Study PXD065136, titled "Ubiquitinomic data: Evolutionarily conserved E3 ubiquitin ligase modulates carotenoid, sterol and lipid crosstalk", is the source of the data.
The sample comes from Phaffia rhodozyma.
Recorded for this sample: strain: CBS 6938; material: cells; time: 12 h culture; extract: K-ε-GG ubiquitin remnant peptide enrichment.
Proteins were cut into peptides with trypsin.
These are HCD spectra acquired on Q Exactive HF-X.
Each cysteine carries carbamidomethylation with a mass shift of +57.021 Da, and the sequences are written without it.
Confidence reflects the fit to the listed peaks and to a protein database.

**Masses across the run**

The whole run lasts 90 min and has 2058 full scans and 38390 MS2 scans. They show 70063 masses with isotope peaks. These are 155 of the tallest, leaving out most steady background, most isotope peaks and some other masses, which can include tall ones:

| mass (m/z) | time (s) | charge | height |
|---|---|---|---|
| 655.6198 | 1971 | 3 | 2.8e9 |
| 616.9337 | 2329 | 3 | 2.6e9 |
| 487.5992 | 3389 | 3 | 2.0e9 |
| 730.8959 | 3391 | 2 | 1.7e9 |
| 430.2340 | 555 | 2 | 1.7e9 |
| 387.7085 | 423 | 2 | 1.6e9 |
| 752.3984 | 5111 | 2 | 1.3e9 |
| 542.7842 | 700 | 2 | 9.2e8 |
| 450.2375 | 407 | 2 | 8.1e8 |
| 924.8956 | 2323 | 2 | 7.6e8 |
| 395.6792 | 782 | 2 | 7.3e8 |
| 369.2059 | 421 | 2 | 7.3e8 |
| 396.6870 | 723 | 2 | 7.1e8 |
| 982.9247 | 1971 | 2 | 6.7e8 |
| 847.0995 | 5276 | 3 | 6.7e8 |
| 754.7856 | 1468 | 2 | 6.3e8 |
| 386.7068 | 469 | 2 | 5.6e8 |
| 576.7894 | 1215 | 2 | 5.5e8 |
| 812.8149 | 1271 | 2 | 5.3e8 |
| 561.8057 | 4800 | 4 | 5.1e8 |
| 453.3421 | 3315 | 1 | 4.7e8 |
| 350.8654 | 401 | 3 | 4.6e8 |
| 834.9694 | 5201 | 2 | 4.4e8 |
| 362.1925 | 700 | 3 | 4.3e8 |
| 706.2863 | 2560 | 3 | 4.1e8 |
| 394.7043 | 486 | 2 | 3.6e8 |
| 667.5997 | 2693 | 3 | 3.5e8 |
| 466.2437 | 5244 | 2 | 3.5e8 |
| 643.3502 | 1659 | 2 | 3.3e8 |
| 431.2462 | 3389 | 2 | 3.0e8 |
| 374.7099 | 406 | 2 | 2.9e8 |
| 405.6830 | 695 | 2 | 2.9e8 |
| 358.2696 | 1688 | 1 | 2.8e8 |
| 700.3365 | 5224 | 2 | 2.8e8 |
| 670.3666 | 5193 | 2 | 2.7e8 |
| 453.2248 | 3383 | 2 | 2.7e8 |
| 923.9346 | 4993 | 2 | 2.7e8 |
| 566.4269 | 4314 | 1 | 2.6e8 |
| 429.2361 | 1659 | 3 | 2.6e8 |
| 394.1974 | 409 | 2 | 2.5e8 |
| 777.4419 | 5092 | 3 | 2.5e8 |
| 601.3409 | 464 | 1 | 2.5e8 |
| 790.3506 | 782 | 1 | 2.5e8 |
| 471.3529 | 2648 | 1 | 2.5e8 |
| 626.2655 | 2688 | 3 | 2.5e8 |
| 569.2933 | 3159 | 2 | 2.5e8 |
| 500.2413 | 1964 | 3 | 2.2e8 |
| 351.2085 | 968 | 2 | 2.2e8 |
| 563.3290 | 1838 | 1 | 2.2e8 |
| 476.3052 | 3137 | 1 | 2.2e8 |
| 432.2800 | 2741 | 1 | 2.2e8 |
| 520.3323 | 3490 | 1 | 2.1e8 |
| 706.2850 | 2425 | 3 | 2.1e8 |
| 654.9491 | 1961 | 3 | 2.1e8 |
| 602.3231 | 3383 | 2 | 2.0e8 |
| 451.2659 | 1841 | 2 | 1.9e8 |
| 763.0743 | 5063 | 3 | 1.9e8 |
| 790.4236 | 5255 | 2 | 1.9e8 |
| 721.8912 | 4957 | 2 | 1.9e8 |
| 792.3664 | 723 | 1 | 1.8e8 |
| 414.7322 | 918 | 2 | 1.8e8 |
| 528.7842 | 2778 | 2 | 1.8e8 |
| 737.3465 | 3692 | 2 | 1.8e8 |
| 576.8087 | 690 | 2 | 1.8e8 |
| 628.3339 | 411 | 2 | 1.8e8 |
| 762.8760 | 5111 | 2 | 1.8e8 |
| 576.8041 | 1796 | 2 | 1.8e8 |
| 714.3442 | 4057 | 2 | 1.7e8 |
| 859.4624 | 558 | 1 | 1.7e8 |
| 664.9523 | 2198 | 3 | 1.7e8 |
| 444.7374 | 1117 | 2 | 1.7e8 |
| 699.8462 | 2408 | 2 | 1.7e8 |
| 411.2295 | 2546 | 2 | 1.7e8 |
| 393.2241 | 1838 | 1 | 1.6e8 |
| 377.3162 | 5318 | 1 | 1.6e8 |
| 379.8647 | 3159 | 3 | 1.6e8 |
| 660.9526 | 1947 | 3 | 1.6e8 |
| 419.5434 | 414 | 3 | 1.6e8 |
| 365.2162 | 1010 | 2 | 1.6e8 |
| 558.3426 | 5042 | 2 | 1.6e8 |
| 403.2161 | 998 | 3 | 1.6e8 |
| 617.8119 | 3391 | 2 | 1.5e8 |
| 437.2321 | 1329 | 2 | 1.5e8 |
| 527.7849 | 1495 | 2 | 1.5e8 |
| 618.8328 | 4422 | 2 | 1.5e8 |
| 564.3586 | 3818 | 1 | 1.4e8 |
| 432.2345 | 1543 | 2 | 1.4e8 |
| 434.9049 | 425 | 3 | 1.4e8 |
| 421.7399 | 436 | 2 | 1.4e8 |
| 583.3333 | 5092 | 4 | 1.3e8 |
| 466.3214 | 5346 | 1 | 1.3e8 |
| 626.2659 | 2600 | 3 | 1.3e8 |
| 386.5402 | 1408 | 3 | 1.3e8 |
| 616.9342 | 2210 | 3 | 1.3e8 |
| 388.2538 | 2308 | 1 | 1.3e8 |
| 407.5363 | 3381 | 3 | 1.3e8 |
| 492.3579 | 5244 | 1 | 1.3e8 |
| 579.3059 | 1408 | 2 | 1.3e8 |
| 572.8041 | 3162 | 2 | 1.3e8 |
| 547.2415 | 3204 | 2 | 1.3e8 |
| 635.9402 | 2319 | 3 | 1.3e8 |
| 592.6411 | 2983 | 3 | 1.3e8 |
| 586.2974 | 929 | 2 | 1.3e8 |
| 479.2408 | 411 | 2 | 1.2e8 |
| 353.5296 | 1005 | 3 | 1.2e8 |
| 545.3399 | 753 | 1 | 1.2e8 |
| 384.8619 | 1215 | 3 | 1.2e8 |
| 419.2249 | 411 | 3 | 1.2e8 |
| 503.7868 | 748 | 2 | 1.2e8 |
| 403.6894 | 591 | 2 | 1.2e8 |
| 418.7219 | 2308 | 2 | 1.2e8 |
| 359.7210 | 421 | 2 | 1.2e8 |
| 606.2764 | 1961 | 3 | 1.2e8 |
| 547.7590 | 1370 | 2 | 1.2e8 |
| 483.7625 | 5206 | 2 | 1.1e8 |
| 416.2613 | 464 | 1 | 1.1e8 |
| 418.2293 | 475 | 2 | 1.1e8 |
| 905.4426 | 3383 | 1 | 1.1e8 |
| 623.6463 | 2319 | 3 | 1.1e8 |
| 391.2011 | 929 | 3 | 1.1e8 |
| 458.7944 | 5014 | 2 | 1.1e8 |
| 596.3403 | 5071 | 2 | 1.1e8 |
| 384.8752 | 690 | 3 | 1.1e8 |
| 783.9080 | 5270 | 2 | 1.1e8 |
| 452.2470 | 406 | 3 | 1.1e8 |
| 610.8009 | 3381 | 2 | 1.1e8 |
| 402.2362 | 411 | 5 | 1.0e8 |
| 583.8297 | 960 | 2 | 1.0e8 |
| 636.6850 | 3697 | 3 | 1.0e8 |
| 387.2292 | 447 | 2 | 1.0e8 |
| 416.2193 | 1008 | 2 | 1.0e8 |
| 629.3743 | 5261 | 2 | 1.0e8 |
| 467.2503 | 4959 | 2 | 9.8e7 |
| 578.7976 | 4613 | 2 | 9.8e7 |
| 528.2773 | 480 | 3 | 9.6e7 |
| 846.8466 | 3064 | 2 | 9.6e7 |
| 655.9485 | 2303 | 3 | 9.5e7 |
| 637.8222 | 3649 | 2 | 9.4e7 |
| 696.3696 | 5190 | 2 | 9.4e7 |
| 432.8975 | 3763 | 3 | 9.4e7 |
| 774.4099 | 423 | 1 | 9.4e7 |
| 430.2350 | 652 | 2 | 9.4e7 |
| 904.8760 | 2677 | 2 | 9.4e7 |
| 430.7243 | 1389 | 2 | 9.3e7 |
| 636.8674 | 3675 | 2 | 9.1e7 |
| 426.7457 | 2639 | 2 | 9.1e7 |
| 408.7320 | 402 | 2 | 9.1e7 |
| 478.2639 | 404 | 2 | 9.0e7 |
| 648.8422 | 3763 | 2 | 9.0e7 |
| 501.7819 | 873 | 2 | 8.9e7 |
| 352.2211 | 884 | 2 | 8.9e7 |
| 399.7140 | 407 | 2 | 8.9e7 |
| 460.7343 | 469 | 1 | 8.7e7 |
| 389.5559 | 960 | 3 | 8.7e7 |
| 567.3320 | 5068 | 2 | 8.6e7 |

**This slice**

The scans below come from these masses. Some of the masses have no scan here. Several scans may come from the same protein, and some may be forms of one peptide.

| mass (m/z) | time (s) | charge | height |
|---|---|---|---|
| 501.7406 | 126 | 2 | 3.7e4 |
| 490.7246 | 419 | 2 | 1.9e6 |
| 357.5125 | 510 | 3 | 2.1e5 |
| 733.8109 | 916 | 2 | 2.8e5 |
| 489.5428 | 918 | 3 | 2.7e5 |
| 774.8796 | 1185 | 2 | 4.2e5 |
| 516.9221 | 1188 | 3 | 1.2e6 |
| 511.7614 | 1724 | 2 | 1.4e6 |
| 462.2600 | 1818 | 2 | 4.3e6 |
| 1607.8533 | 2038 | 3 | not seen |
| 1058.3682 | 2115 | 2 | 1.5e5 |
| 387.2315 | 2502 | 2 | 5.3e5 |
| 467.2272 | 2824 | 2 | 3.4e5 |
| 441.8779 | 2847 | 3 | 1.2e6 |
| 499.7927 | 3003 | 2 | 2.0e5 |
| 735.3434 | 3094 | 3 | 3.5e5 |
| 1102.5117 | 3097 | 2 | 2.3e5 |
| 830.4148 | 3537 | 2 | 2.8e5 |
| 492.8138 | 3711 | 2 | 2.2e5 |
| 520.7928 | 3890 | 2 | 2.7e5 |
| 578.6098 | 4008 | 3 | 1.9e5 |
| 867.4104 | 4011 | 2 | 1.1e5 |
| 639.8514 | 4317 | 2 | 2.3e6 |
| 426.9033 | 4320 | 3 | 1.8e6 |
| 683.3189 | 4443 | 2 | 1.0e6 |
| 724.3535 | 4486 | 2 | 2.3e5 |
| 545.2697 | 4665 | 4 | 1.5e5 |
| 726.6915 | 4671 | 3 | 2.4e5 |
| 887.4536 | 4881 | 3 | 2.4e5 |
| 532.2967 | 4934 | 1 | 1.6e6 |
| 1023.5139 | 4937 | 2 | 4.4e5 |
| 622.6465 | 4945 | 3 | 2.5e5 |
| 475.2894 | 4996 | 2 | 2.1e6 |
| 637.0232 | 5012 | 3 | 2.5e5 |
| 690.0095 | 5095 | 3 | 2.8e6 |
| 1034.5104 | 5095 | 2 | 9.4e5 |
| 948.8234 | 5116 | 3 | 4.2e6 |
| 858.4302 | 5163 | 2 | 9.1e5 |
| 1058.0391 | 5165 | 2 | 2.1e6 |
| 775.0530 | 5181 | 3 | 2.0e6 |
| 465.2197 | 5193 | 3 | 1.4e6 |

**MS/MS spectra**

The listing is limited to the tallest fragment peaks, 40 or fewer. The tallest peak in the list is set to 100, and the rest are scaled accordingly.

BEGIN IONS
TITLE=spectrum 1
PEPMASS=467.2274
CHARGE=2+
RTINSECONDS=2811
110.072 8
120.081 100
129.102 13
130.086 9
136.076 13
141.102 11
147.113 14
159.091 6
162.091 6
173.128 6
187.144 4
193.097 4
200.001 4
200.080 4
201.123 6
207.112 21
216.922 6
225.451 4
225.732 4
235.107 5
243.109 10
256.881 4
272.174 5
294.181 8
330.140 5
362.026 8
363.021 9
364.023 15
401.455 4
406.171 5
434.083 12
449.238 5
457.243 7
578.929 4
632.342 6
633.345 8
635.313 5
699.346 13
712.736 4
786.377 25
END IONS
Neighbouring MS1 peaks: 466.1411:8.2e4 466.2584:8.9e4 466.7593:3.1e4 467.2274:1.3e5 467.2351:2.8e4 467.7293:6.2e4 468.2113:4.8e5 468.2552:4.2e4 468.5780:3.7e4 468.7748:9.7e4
Fragment matches: y1 at 147.113 | y2 at 294.181 | y3 at 457.243 | y5 at 699.346 | y6 at 786.377 | b2 at 235.107 | y1-H2O at 129.102 | y1-NH3 at 130.086 | a2 at 207.112 | int NQ at 243.109 | int SNQ at 330.140 | int NQY at 406.171 | F immonium at 120.081 | Y immonium at 136.076
Best candidate: FSNQYFK
Estimated probability: 99%
From: Peroxidase (A0A0F7SY75, Phaffia rhodozyma)

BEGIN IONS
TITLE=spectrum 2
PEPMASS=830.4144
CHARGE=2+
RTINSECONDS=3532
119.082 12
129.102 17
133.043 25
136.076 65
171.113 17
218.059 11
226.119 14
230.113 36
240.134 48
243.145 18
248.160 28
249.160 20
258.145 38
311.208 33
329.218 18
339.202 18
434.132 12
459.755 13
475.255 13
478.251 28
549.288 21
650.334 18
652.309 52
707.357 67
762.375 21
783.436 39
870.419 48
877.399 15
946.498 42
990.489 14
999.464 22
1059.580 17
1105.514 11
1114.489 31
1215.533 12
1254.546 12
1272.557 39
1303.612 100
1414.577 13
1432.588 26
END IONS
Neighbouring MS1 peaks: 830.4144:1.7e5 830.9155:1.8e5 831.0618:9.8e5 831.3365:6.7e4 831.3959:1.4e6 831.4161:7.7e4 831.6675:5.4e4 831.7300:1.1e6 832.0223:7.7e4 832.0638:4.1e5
Fragment matches: y7 at 762.375 | y8 at 877.399 | y9 at 990.489 | y10 at 1105.514 | y12 at 1303.612 | y12++ at 652.309 | b2 at 171.113 | b3 at 258.145 | b3-H2O at 240.134 | b4-H2O at 339.202
Best candidate: LGSVPTDLDQATGTER
Estimated probability: 90%
From: Cytochrome c oxidase, subunit Vb/COX4 (A0A0F7SPJ0, Phaffia rhodozyma)
Probably co-isolated: TQNKPTIYICGTDEYGTATETK (3+, m/z 831.06): b2 at 230.113 | y2 at 248.160 | y4 at 478.251 | y5 at 549.288 | y6 at 650.334 | y7 at 707.357 | b7 at 783.436 | y8 at 870.419 | b8 at 946.498 | y9 at 999.464 | b9 at 1059.580 | y10 at 1114.489 | y11 at 1215.533 | y12 at 1272.557 | y13 at 1432.588

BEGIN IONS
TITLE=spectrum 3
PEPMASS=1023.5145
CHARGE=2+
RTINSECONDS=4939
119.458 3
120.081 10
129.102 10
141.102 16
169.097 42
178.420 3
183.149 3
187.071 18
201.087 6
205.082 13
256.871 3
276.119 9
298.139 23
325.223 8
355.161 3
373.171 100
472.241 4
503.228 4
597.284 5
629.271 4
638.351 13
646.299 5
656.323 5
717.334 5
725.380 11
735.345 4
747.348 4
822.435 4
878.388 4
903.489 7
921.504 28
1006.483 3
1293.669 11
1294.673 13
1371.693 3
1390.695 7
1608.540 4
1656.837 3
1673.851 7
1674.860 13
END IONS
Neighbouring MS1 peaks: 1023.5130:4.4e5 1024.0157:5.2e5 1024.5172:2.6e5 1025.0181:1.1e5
Fragment matches: y2 at 205.082 | y3 at 276.119 | y4 at 373.171 | y5 at 472.241 | y7 at 656.323 | y13 at 1293.669 | b14 at 1390.695 | b17 at 1673.851 | y2-H2O at 187.071 | y4-H2O at 355.161 | b8-H2O at 735.345 | b17-NH3 at 1656.837 | int PA-CO at 141.102 | int PA at 169.097 | int AE at 201.087 | int PAE at 298.139 | int PVK at 325.223 | int PTDPSV at 597.284 | int PVKPTD at 638.351 | F immonium at 120.081 | y13 13C at 1294.673 | b17 13C at 1674.860
Best candidate: GFFGSASVPVKPTDPSVPAEG
Estimated probability: 90%
From: Cytochrome c oxidase, subunit Vb/COX4 (A0A0F7SPJ0, Phaffia rhodozyma)

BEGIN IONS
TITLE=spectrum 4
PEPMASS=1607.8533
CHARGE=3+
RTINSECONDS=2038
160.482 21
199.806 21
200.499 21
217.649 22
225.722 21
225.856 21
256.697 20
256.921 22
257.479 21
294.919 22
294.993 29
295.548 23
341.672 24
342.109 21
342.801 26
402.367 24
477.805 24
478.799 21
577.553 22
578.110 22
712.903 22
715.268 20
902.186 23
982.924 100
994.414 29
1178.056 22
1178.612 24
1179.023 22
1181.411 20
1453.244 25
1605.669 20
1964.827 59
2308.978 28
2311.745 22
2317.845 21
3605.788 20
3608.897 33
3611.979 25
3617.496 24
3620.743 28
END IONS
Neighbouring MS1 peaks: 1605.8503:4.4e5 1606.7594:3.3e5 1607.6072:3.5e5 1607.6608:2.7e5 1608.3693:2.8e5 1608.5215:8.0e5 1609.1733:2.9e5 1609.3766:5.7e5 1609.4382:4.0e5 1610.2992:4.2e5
Fragment matches: none made
Best candidate: none found

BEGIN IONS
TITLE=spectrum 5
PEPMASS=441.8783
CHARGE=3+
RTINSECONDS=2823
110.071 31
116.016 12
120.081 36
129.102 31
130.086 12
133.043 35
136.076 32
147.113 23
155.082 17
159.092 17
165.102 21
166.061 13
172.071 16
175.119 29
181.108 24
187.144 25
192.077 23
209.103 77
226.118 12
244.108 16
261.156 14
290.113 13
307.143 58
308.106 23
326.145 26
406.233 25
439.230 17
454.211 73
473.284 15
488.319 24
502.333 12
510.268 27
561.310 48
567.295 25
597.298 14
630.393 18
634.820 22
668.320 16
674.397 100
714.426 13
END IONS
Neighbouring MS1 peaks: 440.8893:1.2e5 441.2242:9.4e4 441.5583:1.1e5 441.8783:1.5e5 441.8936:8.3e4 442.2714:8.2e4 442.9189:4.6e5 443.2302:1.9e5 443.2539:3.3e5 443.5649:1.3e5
Fragment matches: y1 at 147.113 | y2 at 307.143 | y3 at 454.211 | y4 at 567.295 | b3 at 326.145 | b4 at 439.230 | b5 at 510.268 | b6 at 597.298 | y1-H2O at 129.102 | y1-NH3 at 130.086 | y2-NH3 at 290.113 | H immonium at 110.071 | F immonium at 120.081 | C(cam) immonium at 133.043
Best candidate: TSHLASCIFCK
Estimated probability: 99%
From: Hit family protein 1 (A0A0F7SL95, Phaffia rhodozyma)

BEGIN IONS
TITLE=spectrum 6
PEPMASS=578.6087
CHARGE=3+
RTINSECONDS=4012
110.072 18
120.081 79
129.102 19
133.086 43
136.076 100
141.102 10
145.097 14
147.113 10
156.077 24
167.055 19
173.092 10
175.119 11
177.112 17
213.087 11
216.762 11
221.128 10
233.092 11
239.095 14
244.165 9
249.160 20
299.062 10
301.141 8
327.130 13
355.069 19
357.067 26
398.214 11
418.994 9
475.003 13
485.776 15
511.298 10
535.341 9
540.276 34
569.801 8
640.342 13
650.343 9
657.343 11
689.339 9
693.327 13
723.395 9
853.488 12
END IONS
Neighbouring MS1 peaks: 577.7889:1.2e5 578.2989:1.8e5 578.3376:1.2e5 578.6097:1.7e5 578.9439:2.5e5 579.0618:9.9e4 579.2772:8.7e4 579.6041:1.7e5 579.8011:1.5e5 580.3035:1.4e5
Fragment matches: y1 at 156.077 | y2 at 398.214 | y3 at 511.298 | y4 at 640.342 | y8++ at 540.276 | int PD at 213.087 | int PDN at 327.130 | H immonium at 110.072 | F immonium at 120.081 | Y immonium at 136.076
Best candidate: EGFYSAPDNLELK[GG]H
Estimated probability: 90%
From: Caleosin (A0A0F7SIC3, Phaffia rhodozyma)

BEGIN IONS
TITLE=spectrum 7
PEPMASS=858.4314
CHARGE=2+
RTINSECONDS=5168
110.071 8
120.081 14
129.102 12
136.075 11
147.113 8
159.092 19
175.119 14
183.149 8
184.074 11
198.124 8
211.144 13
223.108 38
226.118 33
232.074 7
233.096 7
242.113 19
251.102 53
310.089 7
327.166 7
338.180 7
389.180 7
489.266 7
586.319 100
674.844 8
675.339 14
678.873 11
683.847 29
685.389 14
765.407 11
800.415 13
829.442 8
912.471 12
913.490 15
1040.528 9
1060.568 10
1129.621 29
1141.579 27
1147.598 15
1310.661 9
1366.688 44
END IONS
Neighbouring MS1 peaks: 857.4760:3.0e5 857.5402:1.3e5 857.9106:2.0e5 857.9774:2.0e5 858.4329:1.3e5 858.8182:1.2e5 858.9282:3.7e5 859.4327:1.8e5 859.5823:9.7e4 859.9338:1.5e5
Fragment matches: y1 at 175.119 | y2 at 338.180 | y5 at 765.407 | y6 at 912.471 | y7 at 1040.528 | y8 at 1141.579 | y10 at 1366.688 | y10++ at 683.847 | b2 at 251.102 | y10-H2O++ at 674.844 | y10-NH3++ at 675.339 | a2 at 223.108 | int PQ-CO at 198.124 | int PQ at 226.118 | int PQT at 327.166 | F immonium at 120.081 | Y immonium at 136.075 | W immonium at 159.092
Best candidate: SYVPQTQFWQLYR
Estimated probability: 99%
From: DNA-binding RFX-type winged-helix domain (A0A0F7SNC8, Phaffia rhodozyma)

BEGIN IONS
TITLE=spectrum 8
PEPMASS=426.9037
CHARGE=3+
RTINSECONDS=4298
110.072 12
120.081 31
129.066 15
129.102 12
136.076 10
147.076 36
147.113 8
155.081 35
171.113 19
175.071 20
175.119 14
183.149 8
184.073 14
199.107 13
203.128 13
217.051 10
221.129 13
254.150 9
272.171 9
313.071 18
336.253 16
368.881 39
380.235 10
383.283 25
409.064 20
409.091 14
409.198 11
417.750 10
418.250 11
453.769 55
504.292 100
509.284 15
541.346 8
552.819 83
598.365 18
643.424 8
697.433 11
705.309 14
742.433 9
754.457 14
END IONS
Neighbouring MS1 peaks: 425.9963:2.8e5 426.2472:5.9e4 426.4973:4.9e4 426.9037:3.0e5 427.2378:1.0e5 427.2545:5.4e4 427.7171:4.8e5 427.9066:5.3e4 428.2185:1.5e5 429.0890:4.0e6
Fragment matches: y1 at 175.119 | y2 at 272.171 | y6++ at 380.235 | y7++ at 453.769 | y8++ at 504.292 | y9++ at 552.819 | y9+++ at 368.881 | b2 at 175.071 | y6-NH3 at 742.433 | a2 at 147.076 | int PT-CO at 171.113 | int PT at 199.107 | F immonium at 120.081
Best candidate: SSPTFAFLRPR
Estimated probability: 99%
From: Uncharacterized protein (A0A0F7SK40, Phaffia rhodozyma)

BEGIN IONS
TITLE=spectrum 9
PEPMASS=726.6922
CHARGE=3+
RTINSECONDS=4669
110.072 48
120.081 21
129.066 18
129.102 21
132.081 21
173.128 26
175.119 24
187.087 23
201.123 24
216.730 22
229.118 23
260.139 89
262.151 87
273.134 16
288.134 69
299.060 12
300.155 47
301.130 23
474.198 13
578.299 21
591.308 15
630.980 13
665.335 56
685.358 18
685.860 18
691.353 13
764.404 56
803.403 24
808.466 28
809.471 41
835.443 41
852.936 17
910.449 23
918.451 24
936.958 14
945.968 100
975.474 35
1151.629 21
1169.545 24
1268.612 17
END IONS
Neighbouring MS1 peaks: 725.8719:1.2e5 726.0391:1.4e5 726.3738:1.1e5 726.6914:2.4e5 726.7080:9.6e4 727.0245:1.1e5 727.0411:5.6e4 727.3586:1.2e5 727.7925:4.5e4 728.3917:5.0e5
Fragment matches: y1 at 175.119 | y2 at 262.151 | y5 at 591.308 | y8 at 918.451 | y9 at 975.474 | y11 at 1169.545 | y12 at 1268.612 | y13++ at 691.353 | y15++ at 803.403 | y16++ at 852.936 | y18++ at 945.968 | y18+++ at 630.980 | b2 at 288.134 | b4 at 474.198 | b8 at 910.449 | y18-H2O++ at 936.958 | a2 at 260.139 | int LD-CO at 201.123 | int LD at 229.118 | H immonium at 110.072
Best candidate: TWADVSHLVGHGPTETLDSR
Estimated probability: 99%
From: Phosphoglycerate mutase (A0A0F7STF6, Phaffia rhodozyma)

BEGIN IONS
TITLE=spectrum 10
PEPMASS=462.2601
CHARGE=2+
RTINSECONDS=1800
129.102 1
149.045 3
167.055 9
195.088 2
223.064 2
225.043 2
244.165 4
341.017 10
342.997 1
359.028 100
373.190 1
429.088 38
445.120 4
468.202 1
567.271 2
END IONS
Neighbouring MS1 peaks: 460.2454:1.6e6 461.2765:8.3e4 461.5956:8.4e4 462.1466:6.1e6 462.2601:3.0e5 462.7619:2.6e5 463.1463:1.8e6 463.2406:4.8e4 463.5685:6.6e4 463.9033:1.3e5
Fragment matches: y2 at 244.165 | b2 at 195.088 | b4 at 468.202 | b5 at 567.271 | y1-H2O at 129.102
Best candidate: GHCLVIPK
Estimated probability: 90%
From: Hit family protein 1 (A0A0F7SL95, Phaffia rhodozyma)

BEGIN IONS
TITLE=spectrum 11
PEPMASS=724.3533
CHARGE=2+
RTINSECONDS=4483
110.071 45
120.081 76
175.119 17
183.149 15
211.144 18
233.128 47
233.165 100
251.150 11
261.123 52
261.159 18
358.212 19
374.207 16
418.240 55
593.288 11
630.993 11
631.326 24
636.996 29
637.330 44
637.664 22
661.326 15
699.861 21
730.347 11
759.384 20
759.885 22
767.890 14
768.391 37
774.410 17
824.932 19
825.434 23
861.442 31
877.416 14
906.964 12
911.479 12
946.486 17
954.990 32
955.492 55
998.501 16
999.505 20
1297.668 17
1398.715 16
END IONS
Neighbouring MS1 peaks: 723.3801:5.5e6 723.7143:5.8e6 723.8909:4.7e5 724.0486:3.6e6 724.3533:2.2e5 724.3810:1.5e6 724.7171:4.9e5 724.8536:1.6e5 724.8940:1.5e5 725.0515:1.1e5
Fragment matches: y1 at 175.119 | F immonium at 120.081
Best candidate: SGFEGPWVTNPTR
Estimated probability: 60%
From: Peroxidase (A0A0F7SY75, Phaffia rhodozyma), if the peptide is right
Probably co-isolated: FIPYLHTGLQHSLQDSGVR (3+, m/z 723.38): b2 at 261.159 | b3 at 358.212 | y4 at 418.240 | y6 at 661.326 | y7 at 774.410 | y8 at 861.442 | y9 at 998.501

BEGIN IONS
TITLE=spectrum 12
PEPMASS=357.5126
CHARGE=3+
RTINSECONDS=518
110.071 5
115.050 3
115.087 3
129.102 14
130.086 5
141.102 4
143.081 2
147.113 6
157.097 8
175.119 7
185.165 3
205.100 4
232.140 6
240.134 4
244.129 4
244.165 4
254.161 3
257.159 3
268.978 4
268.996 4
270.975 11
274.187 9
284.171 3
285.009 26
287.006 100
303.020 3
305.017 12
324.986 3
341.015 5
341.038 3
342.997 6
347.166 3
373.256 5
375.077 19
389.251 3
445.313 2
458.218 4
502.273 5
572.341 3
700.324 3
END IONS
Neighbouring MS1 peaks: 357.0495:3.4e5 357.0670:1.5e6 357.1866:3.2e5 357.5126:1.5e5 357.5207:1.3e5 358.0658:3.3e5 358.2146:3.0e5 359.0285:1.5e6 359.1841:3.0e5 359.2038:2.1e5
Fragment matches: y1 at 147.113 | y1-H2O at 129.102 | y1-NH3 at 130.086
Best candidate: NAGLNDPANGK
Estimated probability: 30%
From: DNA-binding RFX-type winged-helix domain (A0A0F7SNC8, Phaffia rhodozyma), if the peptide is right

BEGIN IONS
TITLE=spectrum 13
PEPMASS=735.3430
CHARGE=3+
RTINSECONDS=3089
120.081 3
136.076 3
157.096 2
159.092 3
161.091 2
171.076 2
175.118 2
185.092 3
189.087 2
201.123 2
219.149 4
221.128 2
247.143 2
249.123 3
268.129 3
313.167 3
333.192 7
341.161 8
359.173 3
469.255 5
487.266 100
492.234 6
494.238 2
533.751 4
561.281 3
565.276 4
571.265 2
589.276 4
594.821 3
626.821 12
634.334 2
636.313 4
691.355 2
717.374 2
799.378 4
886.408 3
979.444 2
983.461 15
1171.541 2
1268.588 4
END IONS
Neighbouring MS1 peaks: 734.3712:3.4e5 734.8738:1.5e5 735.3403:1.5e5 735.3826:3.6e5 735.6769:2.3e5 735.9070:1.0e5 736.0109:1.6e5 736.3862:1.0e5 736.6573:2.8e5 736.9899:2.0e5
Fragment matches: y1 at 175.118 | y4 at 494.238 | y5 at 565.276 | y6 at 636.313 | y7 at 799.378 | y8 at 886.408 | y9 at 983.461 | y9++ at 492.234 | y11 at 1171.541 | y12 at 1268.588 | b2 at 189.087 | y10-H2O++ at 533.751 | b2-H2O at 171.076 | a2 at 161.091 | Y immonium at 136.076
Best candidate: STSTATASAASPSTPSYAAMTSR
Estimated probability: 90%
From: Phosphatidyl-N-methylethanolamine N-methyltransferase (A0A0F7SV36, Phaffia rhodozyma)

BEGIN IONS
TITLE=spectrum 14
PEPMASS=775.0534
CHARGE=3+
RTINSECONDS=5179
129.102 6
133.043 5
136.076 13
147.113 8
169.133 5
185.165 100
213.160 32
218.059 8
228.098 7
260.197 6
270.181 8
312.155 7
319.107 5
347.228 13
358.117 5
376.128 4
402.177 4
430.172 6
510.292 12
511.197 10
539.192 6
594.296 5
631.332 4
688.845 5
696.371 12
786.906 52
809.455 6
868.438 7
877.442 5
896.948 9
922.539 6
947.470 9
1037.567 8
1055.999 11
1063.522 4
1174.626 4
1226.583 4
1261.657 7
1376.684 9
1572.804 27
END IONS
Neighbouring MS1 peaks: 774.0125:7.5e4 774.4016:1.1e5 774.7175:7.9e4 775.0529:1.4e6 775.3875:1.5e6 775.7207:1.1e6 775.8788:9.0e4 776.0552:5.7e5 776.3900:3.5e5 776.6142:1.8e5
Fragment matches: y1 at 147.113 | y2 at 260.197 | y3 at 347.228 | y4 at 510.292 | y5 at 696.371 | y6 at 809.455 | y7 at 922.539 | y8 at 1037.567 | y9 at 1174.626 | y10 at 1261.657 | y10++ at 631.332 | y11 at 1376.684 | y11++ at 688.845 | y13 at 1572.804 | y13++ at 786.906 | y14++ at 868.438 | y15++ at 896.948 | y18++ at 1055.999 | b2 at 213.160 | b3 at 270.181 | b9 at 947.470 | y1-H2O at 129.102 | a2 at 185.165 | int GC at 218.059 | int PVD at 312.155 | int GCT at 319.107 | int GCTG at 376.128 | C(cam) immonium at 133.043 | Y immonium at 136.076
Best candidate: LVGCTGYPVDSHDLLWYSLK
Estimated probability: 99%
From: Cytochrome c oxidase, subunit Vb/COX4 (A0A0F7SPJ0, Phaffia rhodozyma)

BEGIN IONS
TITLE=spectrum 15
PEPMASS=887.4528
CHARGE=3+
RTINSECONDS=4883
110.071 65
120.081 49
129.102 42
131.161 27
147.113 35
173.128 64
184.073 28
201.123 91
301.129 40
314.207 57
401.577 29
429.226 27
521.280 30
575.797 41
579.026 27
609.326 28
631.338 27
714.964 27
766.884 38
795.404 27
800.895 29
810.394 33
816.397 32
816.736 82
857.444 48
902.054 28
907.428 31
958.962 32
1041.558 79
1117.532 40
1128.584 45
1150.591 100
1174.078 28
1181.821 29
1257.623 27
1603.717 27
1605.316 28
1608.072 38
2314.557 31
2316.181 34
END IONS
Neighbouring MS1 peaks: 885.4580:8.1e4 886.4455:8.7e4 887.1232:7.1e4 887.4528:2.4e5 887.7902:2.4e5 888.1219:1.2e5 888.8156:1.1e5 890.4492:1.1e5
Fragment matches: y1 at 147.113 | y6 at 631.338 | y10 at 1041.558 | y10++ at 521.280 | y11 at 1128.584 | y12 at 1257.623 | y20++ at 1117.532 | y21++ at 1174.078 | b2 at 201.123 | b3 at 314.207 | b11++ at 609.326 | b13++ at 766.884 | b14++ at 810.394 | b17++ at 958.962 | y1-H2O at 129.102 | a2 at 173.128 | H immonium at 110.071
Best candidate: SILLTHQQ[Deamidated]HGTWESPAEIANAVEK
Estimated probability: 45%
Alternatives: SILLTHQ[Deamidated]QHGTWESPAEIANAVEK (prob. 40%)
From: Uncharacterized protein (A0A0F7SK40, Phaffia rhodozyma)

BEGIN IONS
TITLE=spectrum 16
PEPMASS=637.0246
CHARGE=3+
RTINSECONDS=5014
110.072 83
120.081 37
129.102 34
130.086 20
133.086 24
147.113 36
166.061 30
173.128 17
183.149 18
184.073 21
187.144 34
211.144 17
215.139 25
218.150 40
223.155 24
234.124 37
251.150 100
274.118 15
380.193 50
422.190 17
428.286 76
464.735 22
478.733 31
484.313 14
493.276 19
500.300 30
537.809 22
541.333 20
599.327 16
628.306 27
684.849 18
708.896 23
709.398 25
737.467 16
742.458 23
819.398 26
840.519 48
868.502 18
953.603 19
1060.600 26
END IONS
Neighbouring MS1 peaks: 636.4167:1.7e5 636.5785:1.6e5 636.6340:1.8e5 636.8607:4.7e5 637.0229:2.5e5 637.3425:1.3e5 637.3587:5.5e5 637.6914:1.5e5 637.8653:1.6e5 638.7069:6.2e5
Fragment matches: y1 at 147.113 | y2 at 218.150 | y4 at 428.286 | y8 at 840.519 | y9 at 953.603 | y13++ at 708.896 | y16+++ at 599.327 | b2 at 251.150 | b3 at 380.193 | b4 at 493.276 | b7 at 819.398 | b8++ at 478.733 | b11++ at 628.306 | b12++ at 684.849 | y1-H2O at 129.102 | y1-NH3 at 130.086 | a2 at 223.155 | int LP-CO at 183.149 | int LP at 211.144 | H immonium at 110.072 | y13++ 13C at 709.398
Best candidate: LHELPDNHLADILPLAK
Estimated probability: 99%
From: Hit family protein 1 (A0A0F7SL95, Phaffia rhodozyma)

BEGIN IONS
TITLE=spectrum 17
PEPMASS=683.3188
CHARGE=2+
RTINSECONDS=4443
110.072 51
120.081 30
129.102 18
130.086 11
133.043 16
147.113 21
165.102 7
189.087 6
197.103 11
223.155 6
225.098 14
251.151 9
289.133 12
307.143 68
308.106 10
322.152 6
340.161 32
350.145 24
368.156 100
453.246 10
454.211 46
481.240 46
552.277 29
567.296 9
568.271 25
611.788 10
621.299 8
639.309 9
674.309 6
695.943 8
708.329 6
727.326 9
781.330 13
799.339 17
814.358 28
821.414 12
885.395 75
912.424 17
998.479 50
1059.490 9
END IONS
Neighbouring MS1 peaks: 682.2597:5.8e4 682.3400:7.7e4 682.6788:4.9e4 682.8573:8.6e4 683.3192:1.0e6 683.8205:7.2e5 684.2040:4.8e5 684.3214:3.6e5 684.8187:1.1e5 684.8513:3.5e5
Against scan 5, this peptide measures about 42.01 Da heavier. Recurring here: scan 5's y1, y2, y3 and y4. Shifted by that mass: scan 5's b3 to 368.156, b4 to 481.240, b5 to 552.277, b6 to 639.309.
Fragment matches: y1 at 147.113 | y2 at 307.143 | y3 at 454.211 | y4 at 567.296 | y5 at 727.326 | y6 at 814.358 | y7 at 885.395 | y8 at 998.479 | y9++ at 568.271 | y10++ at 611.788 | b3 at 368.156 | b4 at 481.240 | b5 at 552.277 | b6 at 639.309 | b7 at 799.339 | b8 at 912.424 | b9 at 1059.490 | y1-H2O at 129.102 | y1-NH3 at 130.086 | y2-H2O at 289.133 | b3-H2O at 350.145 | b6-H2O at 621.299 | b7-H2O at 781.330 | a3 at 340.161 | a4 at 453.246 | p-H2O++ at 674.309 | int SH-CO at 197.103 | int HL-CO at 223.155 | int SH at 225.098 | int HL at 251.151 | int FC at 308.106 | H immonium at 110.072 | F immonium at 120.081 | C(cam) immonium at 133.043
Best candidate: [Acetyl]-TSHLASCIFCK
Estimated probability: 99%
From: Hit family protein 1 (A0A0F7SL95, Phaffia rhodozyma)

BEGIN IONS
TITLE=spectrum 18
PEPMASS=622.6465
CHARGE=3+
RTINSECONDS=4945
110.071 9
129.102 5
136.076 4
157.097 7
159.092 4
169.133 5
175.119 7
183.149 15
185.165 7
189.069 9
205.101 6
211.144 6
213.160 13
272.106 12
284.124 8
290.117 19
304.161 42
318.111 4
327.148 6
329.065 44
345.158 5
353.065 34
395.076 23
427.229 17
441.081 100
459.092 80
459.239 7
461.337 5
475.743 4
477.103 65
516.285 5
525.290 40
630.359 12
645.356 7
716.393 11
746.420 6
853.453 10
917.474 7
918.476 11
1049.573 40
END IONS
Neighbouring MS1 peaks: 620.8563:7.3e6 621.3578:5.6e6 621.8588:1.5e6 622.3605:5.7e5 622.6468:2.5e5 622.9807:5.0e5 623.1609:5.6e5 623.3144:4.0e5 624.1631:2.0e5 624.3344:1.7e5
Fragment matches: y1 at 175.119 | y2 at 304.161 | y5 at 645.356 | y6 at 716.393 | y7 at 853.453 | y7++ at 427.229 | y9 at 1049.573 | y9++ at 525.290 | y11++ at 630.359 | b2 at 189.069 | b3 at 290.117 | y9-H2O++ at 516.285 | b3-H2O at 272.106 | int ADP at 284.124 | int MAD at 318.111 | H immonium at 110.071
Best candidate: MGTMADPIPVHAIIDER
Estimated probability: 99%
From: Cytochrome c oxidase, subunit Vb/COX4 (A0A0F7SPJ0, Phaffia rhodozyma)

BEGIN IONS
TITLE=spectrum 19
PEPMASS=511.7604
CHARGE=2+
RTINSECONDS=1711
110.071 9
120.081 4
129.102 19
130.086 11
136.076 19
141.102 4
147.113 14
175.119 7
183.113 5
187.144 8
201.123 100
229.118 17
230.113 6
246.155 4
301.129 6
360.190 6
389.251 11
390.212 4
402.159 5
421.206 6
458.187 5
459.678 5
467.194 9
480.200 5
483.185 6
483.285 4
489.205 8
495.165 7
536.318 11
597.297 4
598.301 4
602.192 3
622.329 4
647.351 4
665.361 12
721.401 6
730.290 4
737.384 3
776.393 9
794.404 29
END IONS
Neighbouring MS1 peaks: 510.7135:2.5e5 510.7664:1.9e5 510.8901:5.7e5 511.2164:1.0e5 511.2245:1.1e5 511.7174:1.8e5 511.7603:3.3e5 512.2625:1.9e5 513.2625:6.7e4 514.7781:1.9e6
Fragment matches: y1 at 147.113 | y2 at 389.251 | y3 at 536.318 | y4 at 665.361 | y5 at 794.404 | b2 at 229.118 | y1-H2O at 129.102 | y1-NH3 at 130.086 | y4-H2O at 647.351 | y5-H2O at 776.393 | a2 at 201.123 | int FK[GG] at 390.212 | F immonium at 120.081
Best candidate: DIEEFK[GG]K
Estimated probability: 99%
From: Uncharacterized conserved protein (A0A0F7SS30, Phaffia rhodozyma)

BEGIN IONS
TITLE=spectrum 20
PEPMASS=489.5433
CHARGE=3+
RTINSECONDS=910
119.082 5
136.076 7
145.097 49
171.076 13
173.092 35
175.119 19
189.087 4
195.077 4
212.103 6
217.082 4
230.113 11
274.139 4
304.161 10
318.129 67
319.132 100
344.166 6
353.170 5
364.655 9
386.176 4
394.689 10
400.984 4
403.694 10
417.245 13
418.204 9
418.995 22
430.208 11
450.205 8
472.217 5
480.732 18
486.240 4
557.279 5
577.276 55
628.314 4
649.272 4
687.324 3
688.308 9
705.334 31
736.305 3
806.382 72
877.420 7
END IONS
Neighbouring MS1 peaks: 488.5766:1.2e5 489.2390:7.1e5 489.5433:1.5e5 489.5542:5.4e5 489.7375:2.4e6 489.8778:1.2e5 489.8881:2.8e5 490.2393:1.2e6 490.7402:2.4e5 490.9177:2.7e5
Fragment matches: y1 at 175.119 | y4 at 486.240 | y5 at 557.279 | y6 at 628.314 | b2 at 217.082 | a2 at 189.087 | Y immonium at 136.076
Best candidate: TDYSDEQAASSHR
Estimated probability: 90%
From: Peroxidase (A0A0F7SY75, Phaffia rhodozyma)
Probably co-isolated: TATQCLER (2+, m/z 489.74): b2 at 173.092 | b3 at 274.139 | y2 at 304.161 | y3 at 417.245 | y4 at 577.276 | y5 at 705.334 | y6 at 806.382 | y7 at 877.420

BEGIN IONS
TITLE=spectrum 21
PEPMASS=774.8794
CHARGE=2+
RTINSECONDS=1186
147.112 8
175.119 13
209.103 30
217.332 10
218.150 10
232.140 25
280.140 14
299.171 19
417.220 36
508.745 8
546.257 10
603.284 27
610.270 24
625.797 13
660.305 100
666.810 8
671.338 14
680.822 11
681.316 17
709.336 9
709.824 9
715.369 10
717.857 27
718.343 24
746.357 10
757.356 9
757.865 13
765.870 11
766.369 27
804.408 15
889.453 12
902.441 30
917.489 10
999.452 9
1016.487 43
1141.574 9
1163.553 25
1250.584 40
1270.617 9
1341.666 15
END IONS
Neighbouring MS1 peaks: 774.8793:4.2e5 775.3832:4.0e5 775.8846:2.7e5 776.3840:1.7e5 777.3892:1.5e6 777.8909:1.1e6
Fragment matches: y1 at 175.119 | y2 at 232.140 | y4 at 417.220 | y5 at 546.257 | y6 at 603.284 | y7 at 660.305 | y8 at 902.441 | y9 at 1016.487 | y9++ at 508.745 | y10 at 1163.553 | y11 at 1250.584 | y11++ at 625.797 | y13++ at 718.343 | b3 at 299.171 | b7 at 889.453 | y9-NH3 at 999.452 | y12-H2O++ at 680.822 | y12-NH3++ at 681.316 | y13-H2O++ at 709.336 | y13-NH3++ at 709.824 | p-H2O++ at 765.870 | p-NH3++ at 766.369
Best candidate: IGQSFNK[GG]GGEGQGR
Estimated probability: 99%
From: FYVE finger containing protein (A0A0F7SVA6, Phaffia rhodozyma)

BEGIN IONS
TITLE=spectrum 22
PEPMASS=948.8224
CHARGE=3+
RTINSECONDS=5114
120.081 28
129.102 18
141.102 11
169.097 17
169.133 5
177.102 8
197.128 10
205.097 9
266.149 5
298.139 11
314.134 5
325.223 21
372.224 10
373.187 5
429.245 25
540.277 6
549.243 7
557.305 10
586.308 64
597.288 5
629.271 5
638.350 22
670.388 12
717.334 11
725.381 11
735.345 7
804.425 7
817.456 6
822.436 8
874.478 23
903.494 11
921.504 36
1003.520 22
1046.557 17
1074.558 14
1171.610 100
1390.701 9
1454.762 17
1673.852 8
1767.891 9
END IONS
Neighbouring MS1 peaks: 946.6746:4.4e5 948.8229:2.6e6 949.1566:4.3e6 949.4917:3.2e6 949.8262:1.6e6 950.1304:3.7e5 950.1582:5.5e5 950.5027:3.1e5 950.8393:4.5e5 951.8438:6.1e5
Against scan 3, this peptide measures about 798.43 Da heavier. The peaks in common include that scan's b14 and b17. Moved by the same mass: that scan's y2 to 1003.520 (y10 here), y3 to 1074.558 (y11 here), y4 to 1171.610 (y12 here), y7 to 1454.762 (y15 here).
Fragment matches: y4 at 372.224 | y5 at 429.245 | y6 at 557.305 | y7 at 670.388 | y8 at 817.456 | y9 at 874.478 | y10 at 1003.520 | y11 at 1074.558 | y12 at 1171.610 | y12++ at 586.308 | y15 at 1454.762 | y18 at 1767.891 | y21++ at 1046.557 | b2 at 205.097 | b14 at 1390.701 | b17 at 1673.852 | y1-H2O at 129.102 | y6-NH3 at 540.277 | b6-H2O at 549.243 | b8-H2O at 735.345 | a2 at 177.102 | int PA-CO at 141.102 | int PA at 169.097 | int VP-CO at 169.133 | int VP at 197.128 | int PAE at 298.139 | int PTD at 314.134 | int PVK at 325.223 | int PTDPSV at 597.288 | int PVKPTD at 638.350 | F immonium at 120.081
Best candidate: GFFGSASVPVKPTDPSVPAEGFLQGPGAK
Estimated probability: 99%
From: Cytochrome c oxidase, subunit Vb/COX4 (A0A0F7SPJ0, Phaffia rhodozyma)

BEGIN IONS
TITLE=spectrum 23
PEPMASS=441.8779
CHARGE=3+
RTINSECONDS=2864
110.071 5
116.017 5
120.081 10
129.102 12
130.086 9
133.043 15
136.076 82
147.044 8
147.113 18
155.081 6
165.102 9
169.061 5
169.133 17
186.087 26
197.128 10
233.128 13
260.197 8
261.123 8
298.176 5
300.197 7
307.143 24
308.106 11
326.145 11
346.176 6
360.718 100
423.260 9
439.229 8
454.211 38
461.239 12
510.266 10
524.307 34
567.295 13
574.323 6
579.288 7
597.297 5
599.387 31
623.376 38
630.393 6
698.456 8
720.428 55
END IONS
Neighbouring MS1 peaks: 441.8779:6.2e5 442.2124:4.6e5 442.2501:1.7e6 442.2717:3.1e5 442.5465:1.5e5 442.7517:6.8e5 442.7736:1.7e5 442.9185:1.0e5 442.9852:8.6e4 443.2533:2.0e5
The same precursor as scan 5. The peaks in common include that scan's b3, b4, b5, b6, y1, y2, y3 and y4.
Fragment matches: y1 at 147.113 | y2 at 307.143 | y3 at 454.211 | y4 at 567.295 | b3 at 326.145 | b4 at 439.229 | b5 at 510.266 | b6 at 597.297 | y1-H2O at 129.102 | y1-NH3 at 130.086 | b6-H2O at 579.288 | H immonium at 110.071 | F immonium at 120.081 | C(cam) immonium at 133.043
Best candidate: TSHLASCIFCK
Estimated probability: 99%
From: Hit family protein 1 (A0A0F7SL95, Phaffia rhodozyma)
Probably co-isolated: YPVTYLK (2+, m/z 442.25): y2 at 260.197 | b2 at 261.123 | y3 at 423.260 | b4 at 461.239 | y4 at 524.307 | y5 at 623.376 | y6 at 720.428

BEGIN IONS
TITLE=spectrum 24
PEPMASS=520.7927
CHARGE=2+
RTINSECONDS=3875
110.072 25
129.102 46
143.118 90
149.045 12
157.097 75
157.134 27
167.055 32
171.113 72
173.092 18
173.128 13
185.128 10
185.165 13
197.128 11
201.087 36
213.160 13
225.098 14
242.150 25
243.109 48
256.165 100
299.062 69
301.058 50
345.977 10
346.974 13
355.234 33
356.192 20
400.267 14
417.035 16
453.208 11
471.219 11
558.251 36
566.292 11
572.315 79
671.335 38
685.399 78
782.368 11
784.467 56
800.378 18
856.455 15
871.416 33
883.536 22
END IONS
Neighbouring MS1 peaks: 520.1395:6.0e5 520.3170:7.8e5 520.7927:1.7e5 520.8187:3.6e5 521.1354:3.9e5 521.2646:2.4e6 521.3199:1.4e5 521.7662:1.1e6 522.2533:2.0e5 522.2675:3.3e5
Fragment matches: y7 at 856.455 | b2 at 185.128 | y1-H2O at 129.102 | a2 at 157.134
Best candidate: AITVQYAFK
Estimated probability: 60%
From: Splicing factor 3B subunit 4 (A0A0F7SQP5, Phaffia rhodozyma), if the peptide is right

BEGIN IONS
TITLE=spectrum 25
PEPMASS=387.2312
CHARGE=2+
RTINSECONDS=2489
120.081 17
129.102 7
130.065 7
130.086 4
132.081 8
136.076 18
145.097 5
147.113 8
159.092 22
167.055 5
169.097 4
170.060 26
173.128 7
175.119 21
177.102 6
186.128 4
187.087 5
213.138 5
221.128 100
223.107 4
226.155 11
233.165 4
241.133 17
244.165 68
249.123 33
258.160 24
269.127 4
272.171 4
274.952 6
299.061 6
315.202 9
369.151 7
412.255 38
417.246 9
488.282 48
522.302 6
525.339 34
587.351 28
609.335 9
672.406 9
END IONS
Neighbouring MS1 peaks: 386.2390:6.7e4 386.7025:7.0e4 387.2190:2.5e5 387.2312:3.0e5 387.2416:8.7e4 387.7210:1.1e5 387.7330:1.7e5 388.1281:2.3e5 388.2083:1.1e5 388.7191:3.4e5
Fragment matches: y1 at 147.113 | y2 at 244.165 | y3 at 315.202 | y4 at 412.255 | y5 at 525.339 | y6 at 672.406 | b2 at 249.123 | y1-H2O at 129.102 | y1-NH3 at 130.086 | y2-H2O at 226.155 | b6-H2O at 609.335 | a2 at 221.128 | int PA at 169.097 | F immonium at 120.081
Best candidate: TFLPAPK
Estimated probability: 99%
From: DNA-binding RFX-type winged-helix domain (A0A0F7SNC8, Phaffia rhodozyma)

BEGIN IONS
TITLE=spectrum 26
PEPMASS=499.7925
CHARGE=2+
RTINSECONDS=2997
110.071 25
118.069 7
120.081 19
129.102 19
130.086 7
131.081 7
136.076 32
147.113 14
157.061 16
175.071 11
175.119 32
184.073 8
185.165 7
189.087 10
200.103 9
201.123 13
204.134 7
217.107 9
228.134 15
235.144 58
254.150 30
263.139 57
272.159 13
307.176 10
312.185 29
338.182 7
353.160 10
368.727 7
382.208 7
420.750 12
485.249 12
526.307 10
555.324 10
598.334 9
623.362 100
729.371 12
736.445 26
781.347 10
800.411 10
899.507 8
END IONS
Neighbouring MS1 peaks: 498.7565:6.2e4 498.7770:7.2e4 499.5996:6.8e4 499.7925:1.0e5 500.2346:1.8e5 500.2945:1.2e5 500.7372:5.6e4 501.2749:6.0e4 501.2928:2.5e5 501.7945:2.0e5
Fragment matches: y1 at 175.119 | y4 at 526.307 | y5 at 623.362 | y5++ at 312.185 | y6 at 736.445 | y6++ at 368.727 | y7 at 899.507 | b2 at 263.139 | a2 at 235.144 | H immonium at 110.071 | Y immonium at 136.076
Best candidate: VYLPTIHR
Estimated probability: 99%
From: Caleosin (A0A0F7SIC3, Phaffia rhodozyma)

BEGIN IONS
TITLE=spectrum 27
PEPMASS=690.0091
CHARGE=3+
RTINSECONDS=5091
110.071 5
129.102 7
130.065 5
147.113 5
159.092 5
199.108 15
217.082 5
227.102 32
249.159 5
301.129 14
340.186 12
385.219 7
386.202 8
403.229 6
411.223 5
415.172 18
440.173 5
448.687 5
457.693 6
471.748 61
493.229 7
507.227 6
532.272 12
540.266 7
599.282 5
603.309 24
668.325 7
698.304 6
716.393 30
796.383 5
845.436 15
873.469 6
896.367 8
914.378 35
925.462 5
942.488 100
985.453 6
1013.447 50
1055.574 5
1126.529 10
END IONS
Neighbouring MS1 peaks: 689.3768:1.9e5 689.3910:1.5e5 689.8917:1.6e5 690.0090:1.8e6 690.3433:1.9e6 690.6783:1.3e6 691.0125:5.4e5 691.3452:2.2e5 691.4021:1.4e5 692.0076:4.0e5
Fragment matches: y1 at 147.113 | y3 at 403.229 | y4 at 532.272 | y5 at 603.309 | y6 at 716.393 | y7 at 845.436 | y8 at 942.488 | y8++ at 471.748 | y9 at 1055.574 | b2 at 301.129 | b3 at 415.172 | b5 at 698.304 | b7 at 914.378 | b7++ at 457.693 | b8 at 1013.447 | b8++ at 507.227 | b9 at 1126.529 | y1-H2O at 129.102 | y3-H2O at 385.219 | y3-NH3 at 386.202 | y8-NH3 at 925.462 | b7-H2O at 896.367 | b7-H2O++ at 448.687 | a8 at 985.453 | int PE-CO at 199.108 | int SE at 217.082 | int PE at 227.102 | int IPE at 340.186 | int PEIA at 411.223 | int PEIAE at 540.266 | int PWSEV at 599.282 | int PEIAEQ at 668.325 | H immonium at 110.071 | W immonium at 159.092
Best candidate: YHNPWSEVIPEIAEQQK
Estimated probability: 99%
From: Cytochrome c oxidase, subunit Vb/COX4 (A0A0F7SPJ0, Phaffia rhodozyma)

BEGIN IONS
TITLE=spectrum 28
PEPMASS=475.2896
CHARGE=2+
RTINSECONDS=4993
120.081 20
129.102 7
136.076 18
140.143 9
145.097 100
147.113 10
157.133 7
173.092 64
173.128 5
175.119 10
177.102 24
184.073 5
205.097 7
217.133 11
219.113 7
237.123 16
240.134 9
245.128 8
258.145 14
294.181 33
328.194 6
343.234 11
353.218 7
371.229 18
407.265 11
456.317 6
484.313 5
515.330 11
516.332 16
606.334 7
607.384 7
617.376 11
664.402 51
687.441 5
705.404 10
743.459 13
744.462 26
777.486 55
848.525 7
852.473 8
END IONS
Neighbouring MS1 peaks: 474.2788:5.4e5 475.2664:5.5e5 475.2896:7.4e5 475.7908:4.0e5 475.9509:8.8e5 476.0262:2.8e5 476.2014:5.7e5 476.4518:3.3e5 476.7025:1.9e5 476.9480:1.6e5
Fragment matches: y1 at 147.113 | y2 at 294.181 | y3 at 407.265 | y5 at 607.384 | y6 at 664.402 | y7 at 777.486 | y8 at 848.525 | b2 at 173.092 | y1-H2O at 129.102 | a2 at 145.097 | int LGS-H2O at 240.134 | int LGS at 258.145 | int LGSL at 371.229 | F immonium at 120.081
Best candidate: TALGSLIFK
Estimated probability: 99%
From: Similar to bacterial dephospho-CoA kinase (A0A0F7SXB2, Phaffia rhodozyma)

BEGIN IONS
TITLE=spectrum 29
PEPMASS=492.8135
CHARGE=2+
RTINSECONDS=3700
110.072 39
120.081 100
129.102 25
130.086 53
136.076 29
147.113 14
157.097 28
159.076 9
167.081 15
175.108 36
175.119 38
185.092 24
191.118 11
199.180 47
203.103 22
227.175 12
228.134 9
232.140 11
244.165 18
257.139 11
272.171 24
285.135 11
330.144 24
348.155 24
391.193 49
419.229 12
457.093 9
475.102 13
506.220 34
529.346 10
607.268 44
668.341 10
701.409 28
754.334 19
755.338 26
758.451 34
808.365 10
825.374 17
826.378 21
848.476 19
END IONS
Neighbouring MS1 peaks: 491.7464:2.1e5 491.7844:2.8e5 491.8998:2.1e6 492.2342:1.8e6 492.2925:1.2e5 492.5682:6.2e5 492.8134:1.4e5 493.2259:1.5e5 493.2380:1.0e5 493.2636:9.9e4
Fragment matches: y1 at 175.119 | y4 at 529.346 | y6 at 758.451 | b2 at 227.175 | a2 at 199.180
Best candidate: LITQLIQR
Estimated probability: 90%
From: Uncharacterized protein (A0A0F7SK40, Phaffia rhodozyma)

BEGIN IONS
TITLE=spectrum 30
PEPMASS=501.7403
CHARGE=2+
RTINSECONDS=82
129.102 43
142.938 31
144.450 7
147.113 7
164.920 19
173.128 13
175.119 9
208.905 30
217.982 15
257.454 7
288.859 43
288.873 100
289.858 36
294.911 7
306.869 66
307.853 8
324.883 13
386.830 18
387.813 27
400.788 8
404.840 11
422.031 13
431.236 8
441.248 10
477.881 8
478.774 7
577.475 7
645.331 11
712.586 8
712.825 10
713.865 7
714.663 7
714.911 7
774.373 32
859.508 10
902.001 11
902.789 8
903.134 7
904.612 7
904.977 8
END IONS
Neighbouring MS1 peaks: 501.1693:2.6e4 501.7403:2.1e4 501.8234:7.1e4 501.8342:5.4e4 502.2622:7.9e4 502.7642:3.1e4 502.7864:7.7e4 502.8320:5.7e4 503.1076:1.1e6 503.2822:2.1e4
Fragment matches: none made
Best candidate: none found

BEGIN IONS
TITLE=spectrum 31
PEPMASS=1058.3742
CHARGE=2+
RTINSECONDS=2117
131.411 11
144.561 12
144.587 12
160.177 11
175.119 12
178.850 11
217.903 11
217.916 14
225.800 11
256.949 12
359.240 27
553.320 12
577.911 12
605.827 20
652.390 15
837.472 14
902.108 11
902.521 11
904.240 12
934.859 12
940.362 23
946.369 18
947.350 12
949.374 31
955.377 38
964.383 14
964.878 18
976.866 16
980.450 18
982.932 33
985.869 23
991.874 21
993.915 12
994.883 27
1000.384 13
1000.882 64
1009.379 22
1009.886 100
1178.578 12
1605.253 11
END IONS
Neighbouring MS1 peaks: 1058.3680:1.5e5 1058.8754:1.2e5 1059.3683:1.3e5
Fragment matches: none made
Best candidate: none found

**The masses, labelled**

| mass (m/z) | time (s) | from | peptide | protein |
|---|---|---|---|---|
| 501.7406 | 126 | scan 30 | unknown | - |
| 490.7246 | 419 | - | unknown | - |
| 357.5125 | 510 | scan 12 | NAGLNDPANGK (only a guess) | DNA-binding RFX-type winged-helix domain (A0A0F7SNC8), if the peptide is right |
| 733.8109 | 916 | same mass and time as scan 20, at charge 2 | TDYSDEQAASSHR | Peroxidase (A0A0F7SY75) |
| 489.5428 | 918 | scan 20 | TDYSDEQAASSHR | Peroxidase (A0A0F7SY75) |
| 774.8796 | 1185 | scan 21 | IGQSFNK[GG]GGEGQGR | FYVE finger containing protein (A0A0F7SVA6) |
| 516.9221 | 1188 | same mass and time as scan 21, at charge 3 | IGQSFNK[GG]GGEGQGR | FYVE finger containing protein (A0A0F7SVA6) |
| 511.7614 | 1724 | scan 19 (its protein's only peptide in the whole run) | DIEEFK[GG]K | Uncharacterized conserved protein (A0A0F7SS30) (rests on one peptide) |
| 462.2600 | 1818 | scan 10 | GHCLVIPK | Hit family protein 1 (A0A0F7SL95) |
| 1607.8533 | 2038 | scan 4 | unknown | - |
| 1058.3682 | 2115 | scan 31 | unknown | - |
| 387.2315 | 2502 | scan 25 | TFLPAPK | DNA-binding RFX-type winged-helix domain (A0A0F7SNC8) |
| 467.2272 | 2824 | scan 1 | FSNQYFK | Peroxidase (A0A0F7SY75) |
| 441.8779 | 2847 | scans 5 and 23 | TSHLASCIFCK | Hit family protein 1 (A0A0F7SL95) |
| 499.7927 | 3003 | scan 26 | VYLPTIHR | Caleosin (A0A0F7SIC3) |
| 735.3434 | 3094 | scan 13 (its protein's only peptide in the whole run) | STSTATASAASPSTPSYAAMTSR | Phosphatidyl-N-methylethanolamine N-methyltransferase (A0A0F7SV36) (rests on one peptide) |
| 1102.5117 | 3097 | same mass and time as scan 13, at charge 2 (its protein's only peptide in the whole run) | STSTATASAASPSTPSYAAMTSR | Phosphatidyl-N-methylethanolamine N-methyltransferase (A0A0F7SV36) (rests on one peptide) |
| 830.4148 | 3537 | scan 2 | LGSVPTDLDQATGTER | Cytochrome c oxidase, subunit Vb/COX4 (A0A0F7SPJ0) |
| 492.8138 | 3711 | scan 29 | LITQLIQR | Uncharacterized protein (A0A0F7SK40) |
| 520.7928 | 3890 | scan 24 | AITVQYAFK (uncertain) | Splicing factor 3B subunit 4 (A0A0F7SQP5), if the peptide is right |
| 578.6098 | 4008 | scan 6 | EGFYSAPDNLELK[GG]H | Caleosin (A0A0F7SIC3) |
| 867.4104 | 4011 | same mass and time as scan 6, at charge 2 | EGFYSAPDNLELK[GG]H | Caleosin (A0A0F7SIC3) |
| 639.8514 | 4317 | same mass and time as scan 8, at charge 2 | SSPTFAFLRPR | Uncharacterized protein (A0A0F7SK40) |
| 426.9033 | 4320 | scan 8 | SSPTFAFLRPR | Uncharacterized protein (A0A0F7SK40) |
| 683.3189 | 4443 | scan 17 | [Acetyl]-TSHLASCIFCK | Hit family protein 1 (A0A0F7SL95) |
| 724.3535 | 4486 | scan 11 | SGFEGPWVTNPTR (uncertain) | Peroxidase (A0A0F7SY75), if the peptide is right |
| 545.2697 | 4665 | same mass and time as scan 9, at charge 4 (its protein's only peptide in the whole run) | TWADVSHLVGHGPTETLDSR | Phosphoglycerate mutase (A0A0F7STF6) (rests on one peptide) |
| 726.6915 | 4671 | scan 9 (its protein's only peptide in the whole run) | TWADVSHLVGHGPTETLDSR | Phosphoglycerate mutase (A0A0F7STF6) (rests on one peptide) |
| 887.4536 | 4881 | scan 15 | SILLTHQQ[Deamidated]HGTWESPAEIANAVEK (site uncertain) | Uncharacterized protein (A0A0F7SK40) |
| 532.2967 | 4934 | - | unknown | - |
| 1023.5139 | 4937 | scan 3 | GFFGSASVPVKPTDPSVPAEG | Cytochrome c oxidase, subunit Vb/COX4 (A0A0F7SPJ0) |
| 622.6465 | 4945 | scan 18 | MGTMADPIPVHAIIDER | Cytochrome c oxidase, subunit Vb/COX4 (A0A0F7SPJ0) |
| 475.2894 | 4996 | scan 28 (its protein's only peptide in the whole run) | TALGSLIFK | Similar to bacterial dephospho-CoA kinase (A0A0F7SXB2) (rests on one peptide) |
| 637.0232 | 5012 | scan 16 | LHELPDNHLADILPLAK | Hit family protein 1 (A0A0F7SL95) |
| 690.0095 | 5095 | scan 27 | YHNPWSEVIPEIAEQQK | Cytochrome c oxidase, subunit Vb/COX4 (A0A0F7SPJ0) |
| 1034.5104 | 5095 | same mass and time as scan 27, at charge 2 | YHNPWSEVIPEIAEQQK | Cytochrome c oxidase, subunit Vb/COX4 (A0A0F7SPJ0) |
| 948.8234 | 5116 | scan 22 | GFFGSASVPVKPTDPSVPAEGFLQGPGAK | Cytochrome c oxidase, subunit Vb/COX4 (A0A0F7SPJ0) |
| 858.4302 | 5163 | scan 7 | SYVPQTQFWQLYR | DNA-binding RFX-type winged-helix domain (A0A0F7SNC8) |
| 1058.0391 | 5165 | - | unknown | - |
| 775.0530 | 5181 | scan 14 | LVGCTGYPVDSHDLLWYSLK | Cytochrome c oxidase, subunit Vb/COX4 (A0A0F7SPJ0) |
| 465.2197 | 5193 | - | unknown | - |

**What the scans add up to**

- Scans 1 and 20: 2 peptides of Peroxidase (A0A0F7SY75, Phaffia rhodozyma). These scans cover residues 117-129 and 190-196 of its 319 residues. Scan 11 may belong here too.
- Scans 2, 3, 14, 18, 22 and 27: 6 peptides of Cytochrome c oxidase, subunit Vb/COX4 (A0A0F7SPJ0, Phaffia rhodozyma). These scans cover residues 33-77, 100-136 and 154-170 of its 191 residues.
- Scans 5, 10, 16, 17 and 23: 3 peptides of Hit family protein 1 (A0A0F7SL95, Phaffia rhodozyma). These scans cover residues 2-12, 41-48 and 54-70 of its 142 residues.
- Scans 6 and 26: 2 peptides of Caleosin (A0A0F7SIC3, Phaffia rhodozyma). These scans cover residues 134-141 and 243-256 of its 256 residues.
- Scans 7 and 25: 2 peptides of DNA-binding RFX-type winged-helix domain (A0A0F7SNC8, Phaffia rhodozyma). These scans cover residues 383-402 of its 600 residues. Scan 12 may belong here too.
- Scans 8, 15 and 29: 3 peptides of Uncharacterized protein (A0A0F7SK40, Phaffia rhodozyma). These scans cover residues 249-259, 556-579 and 665-672 of its 907 residues.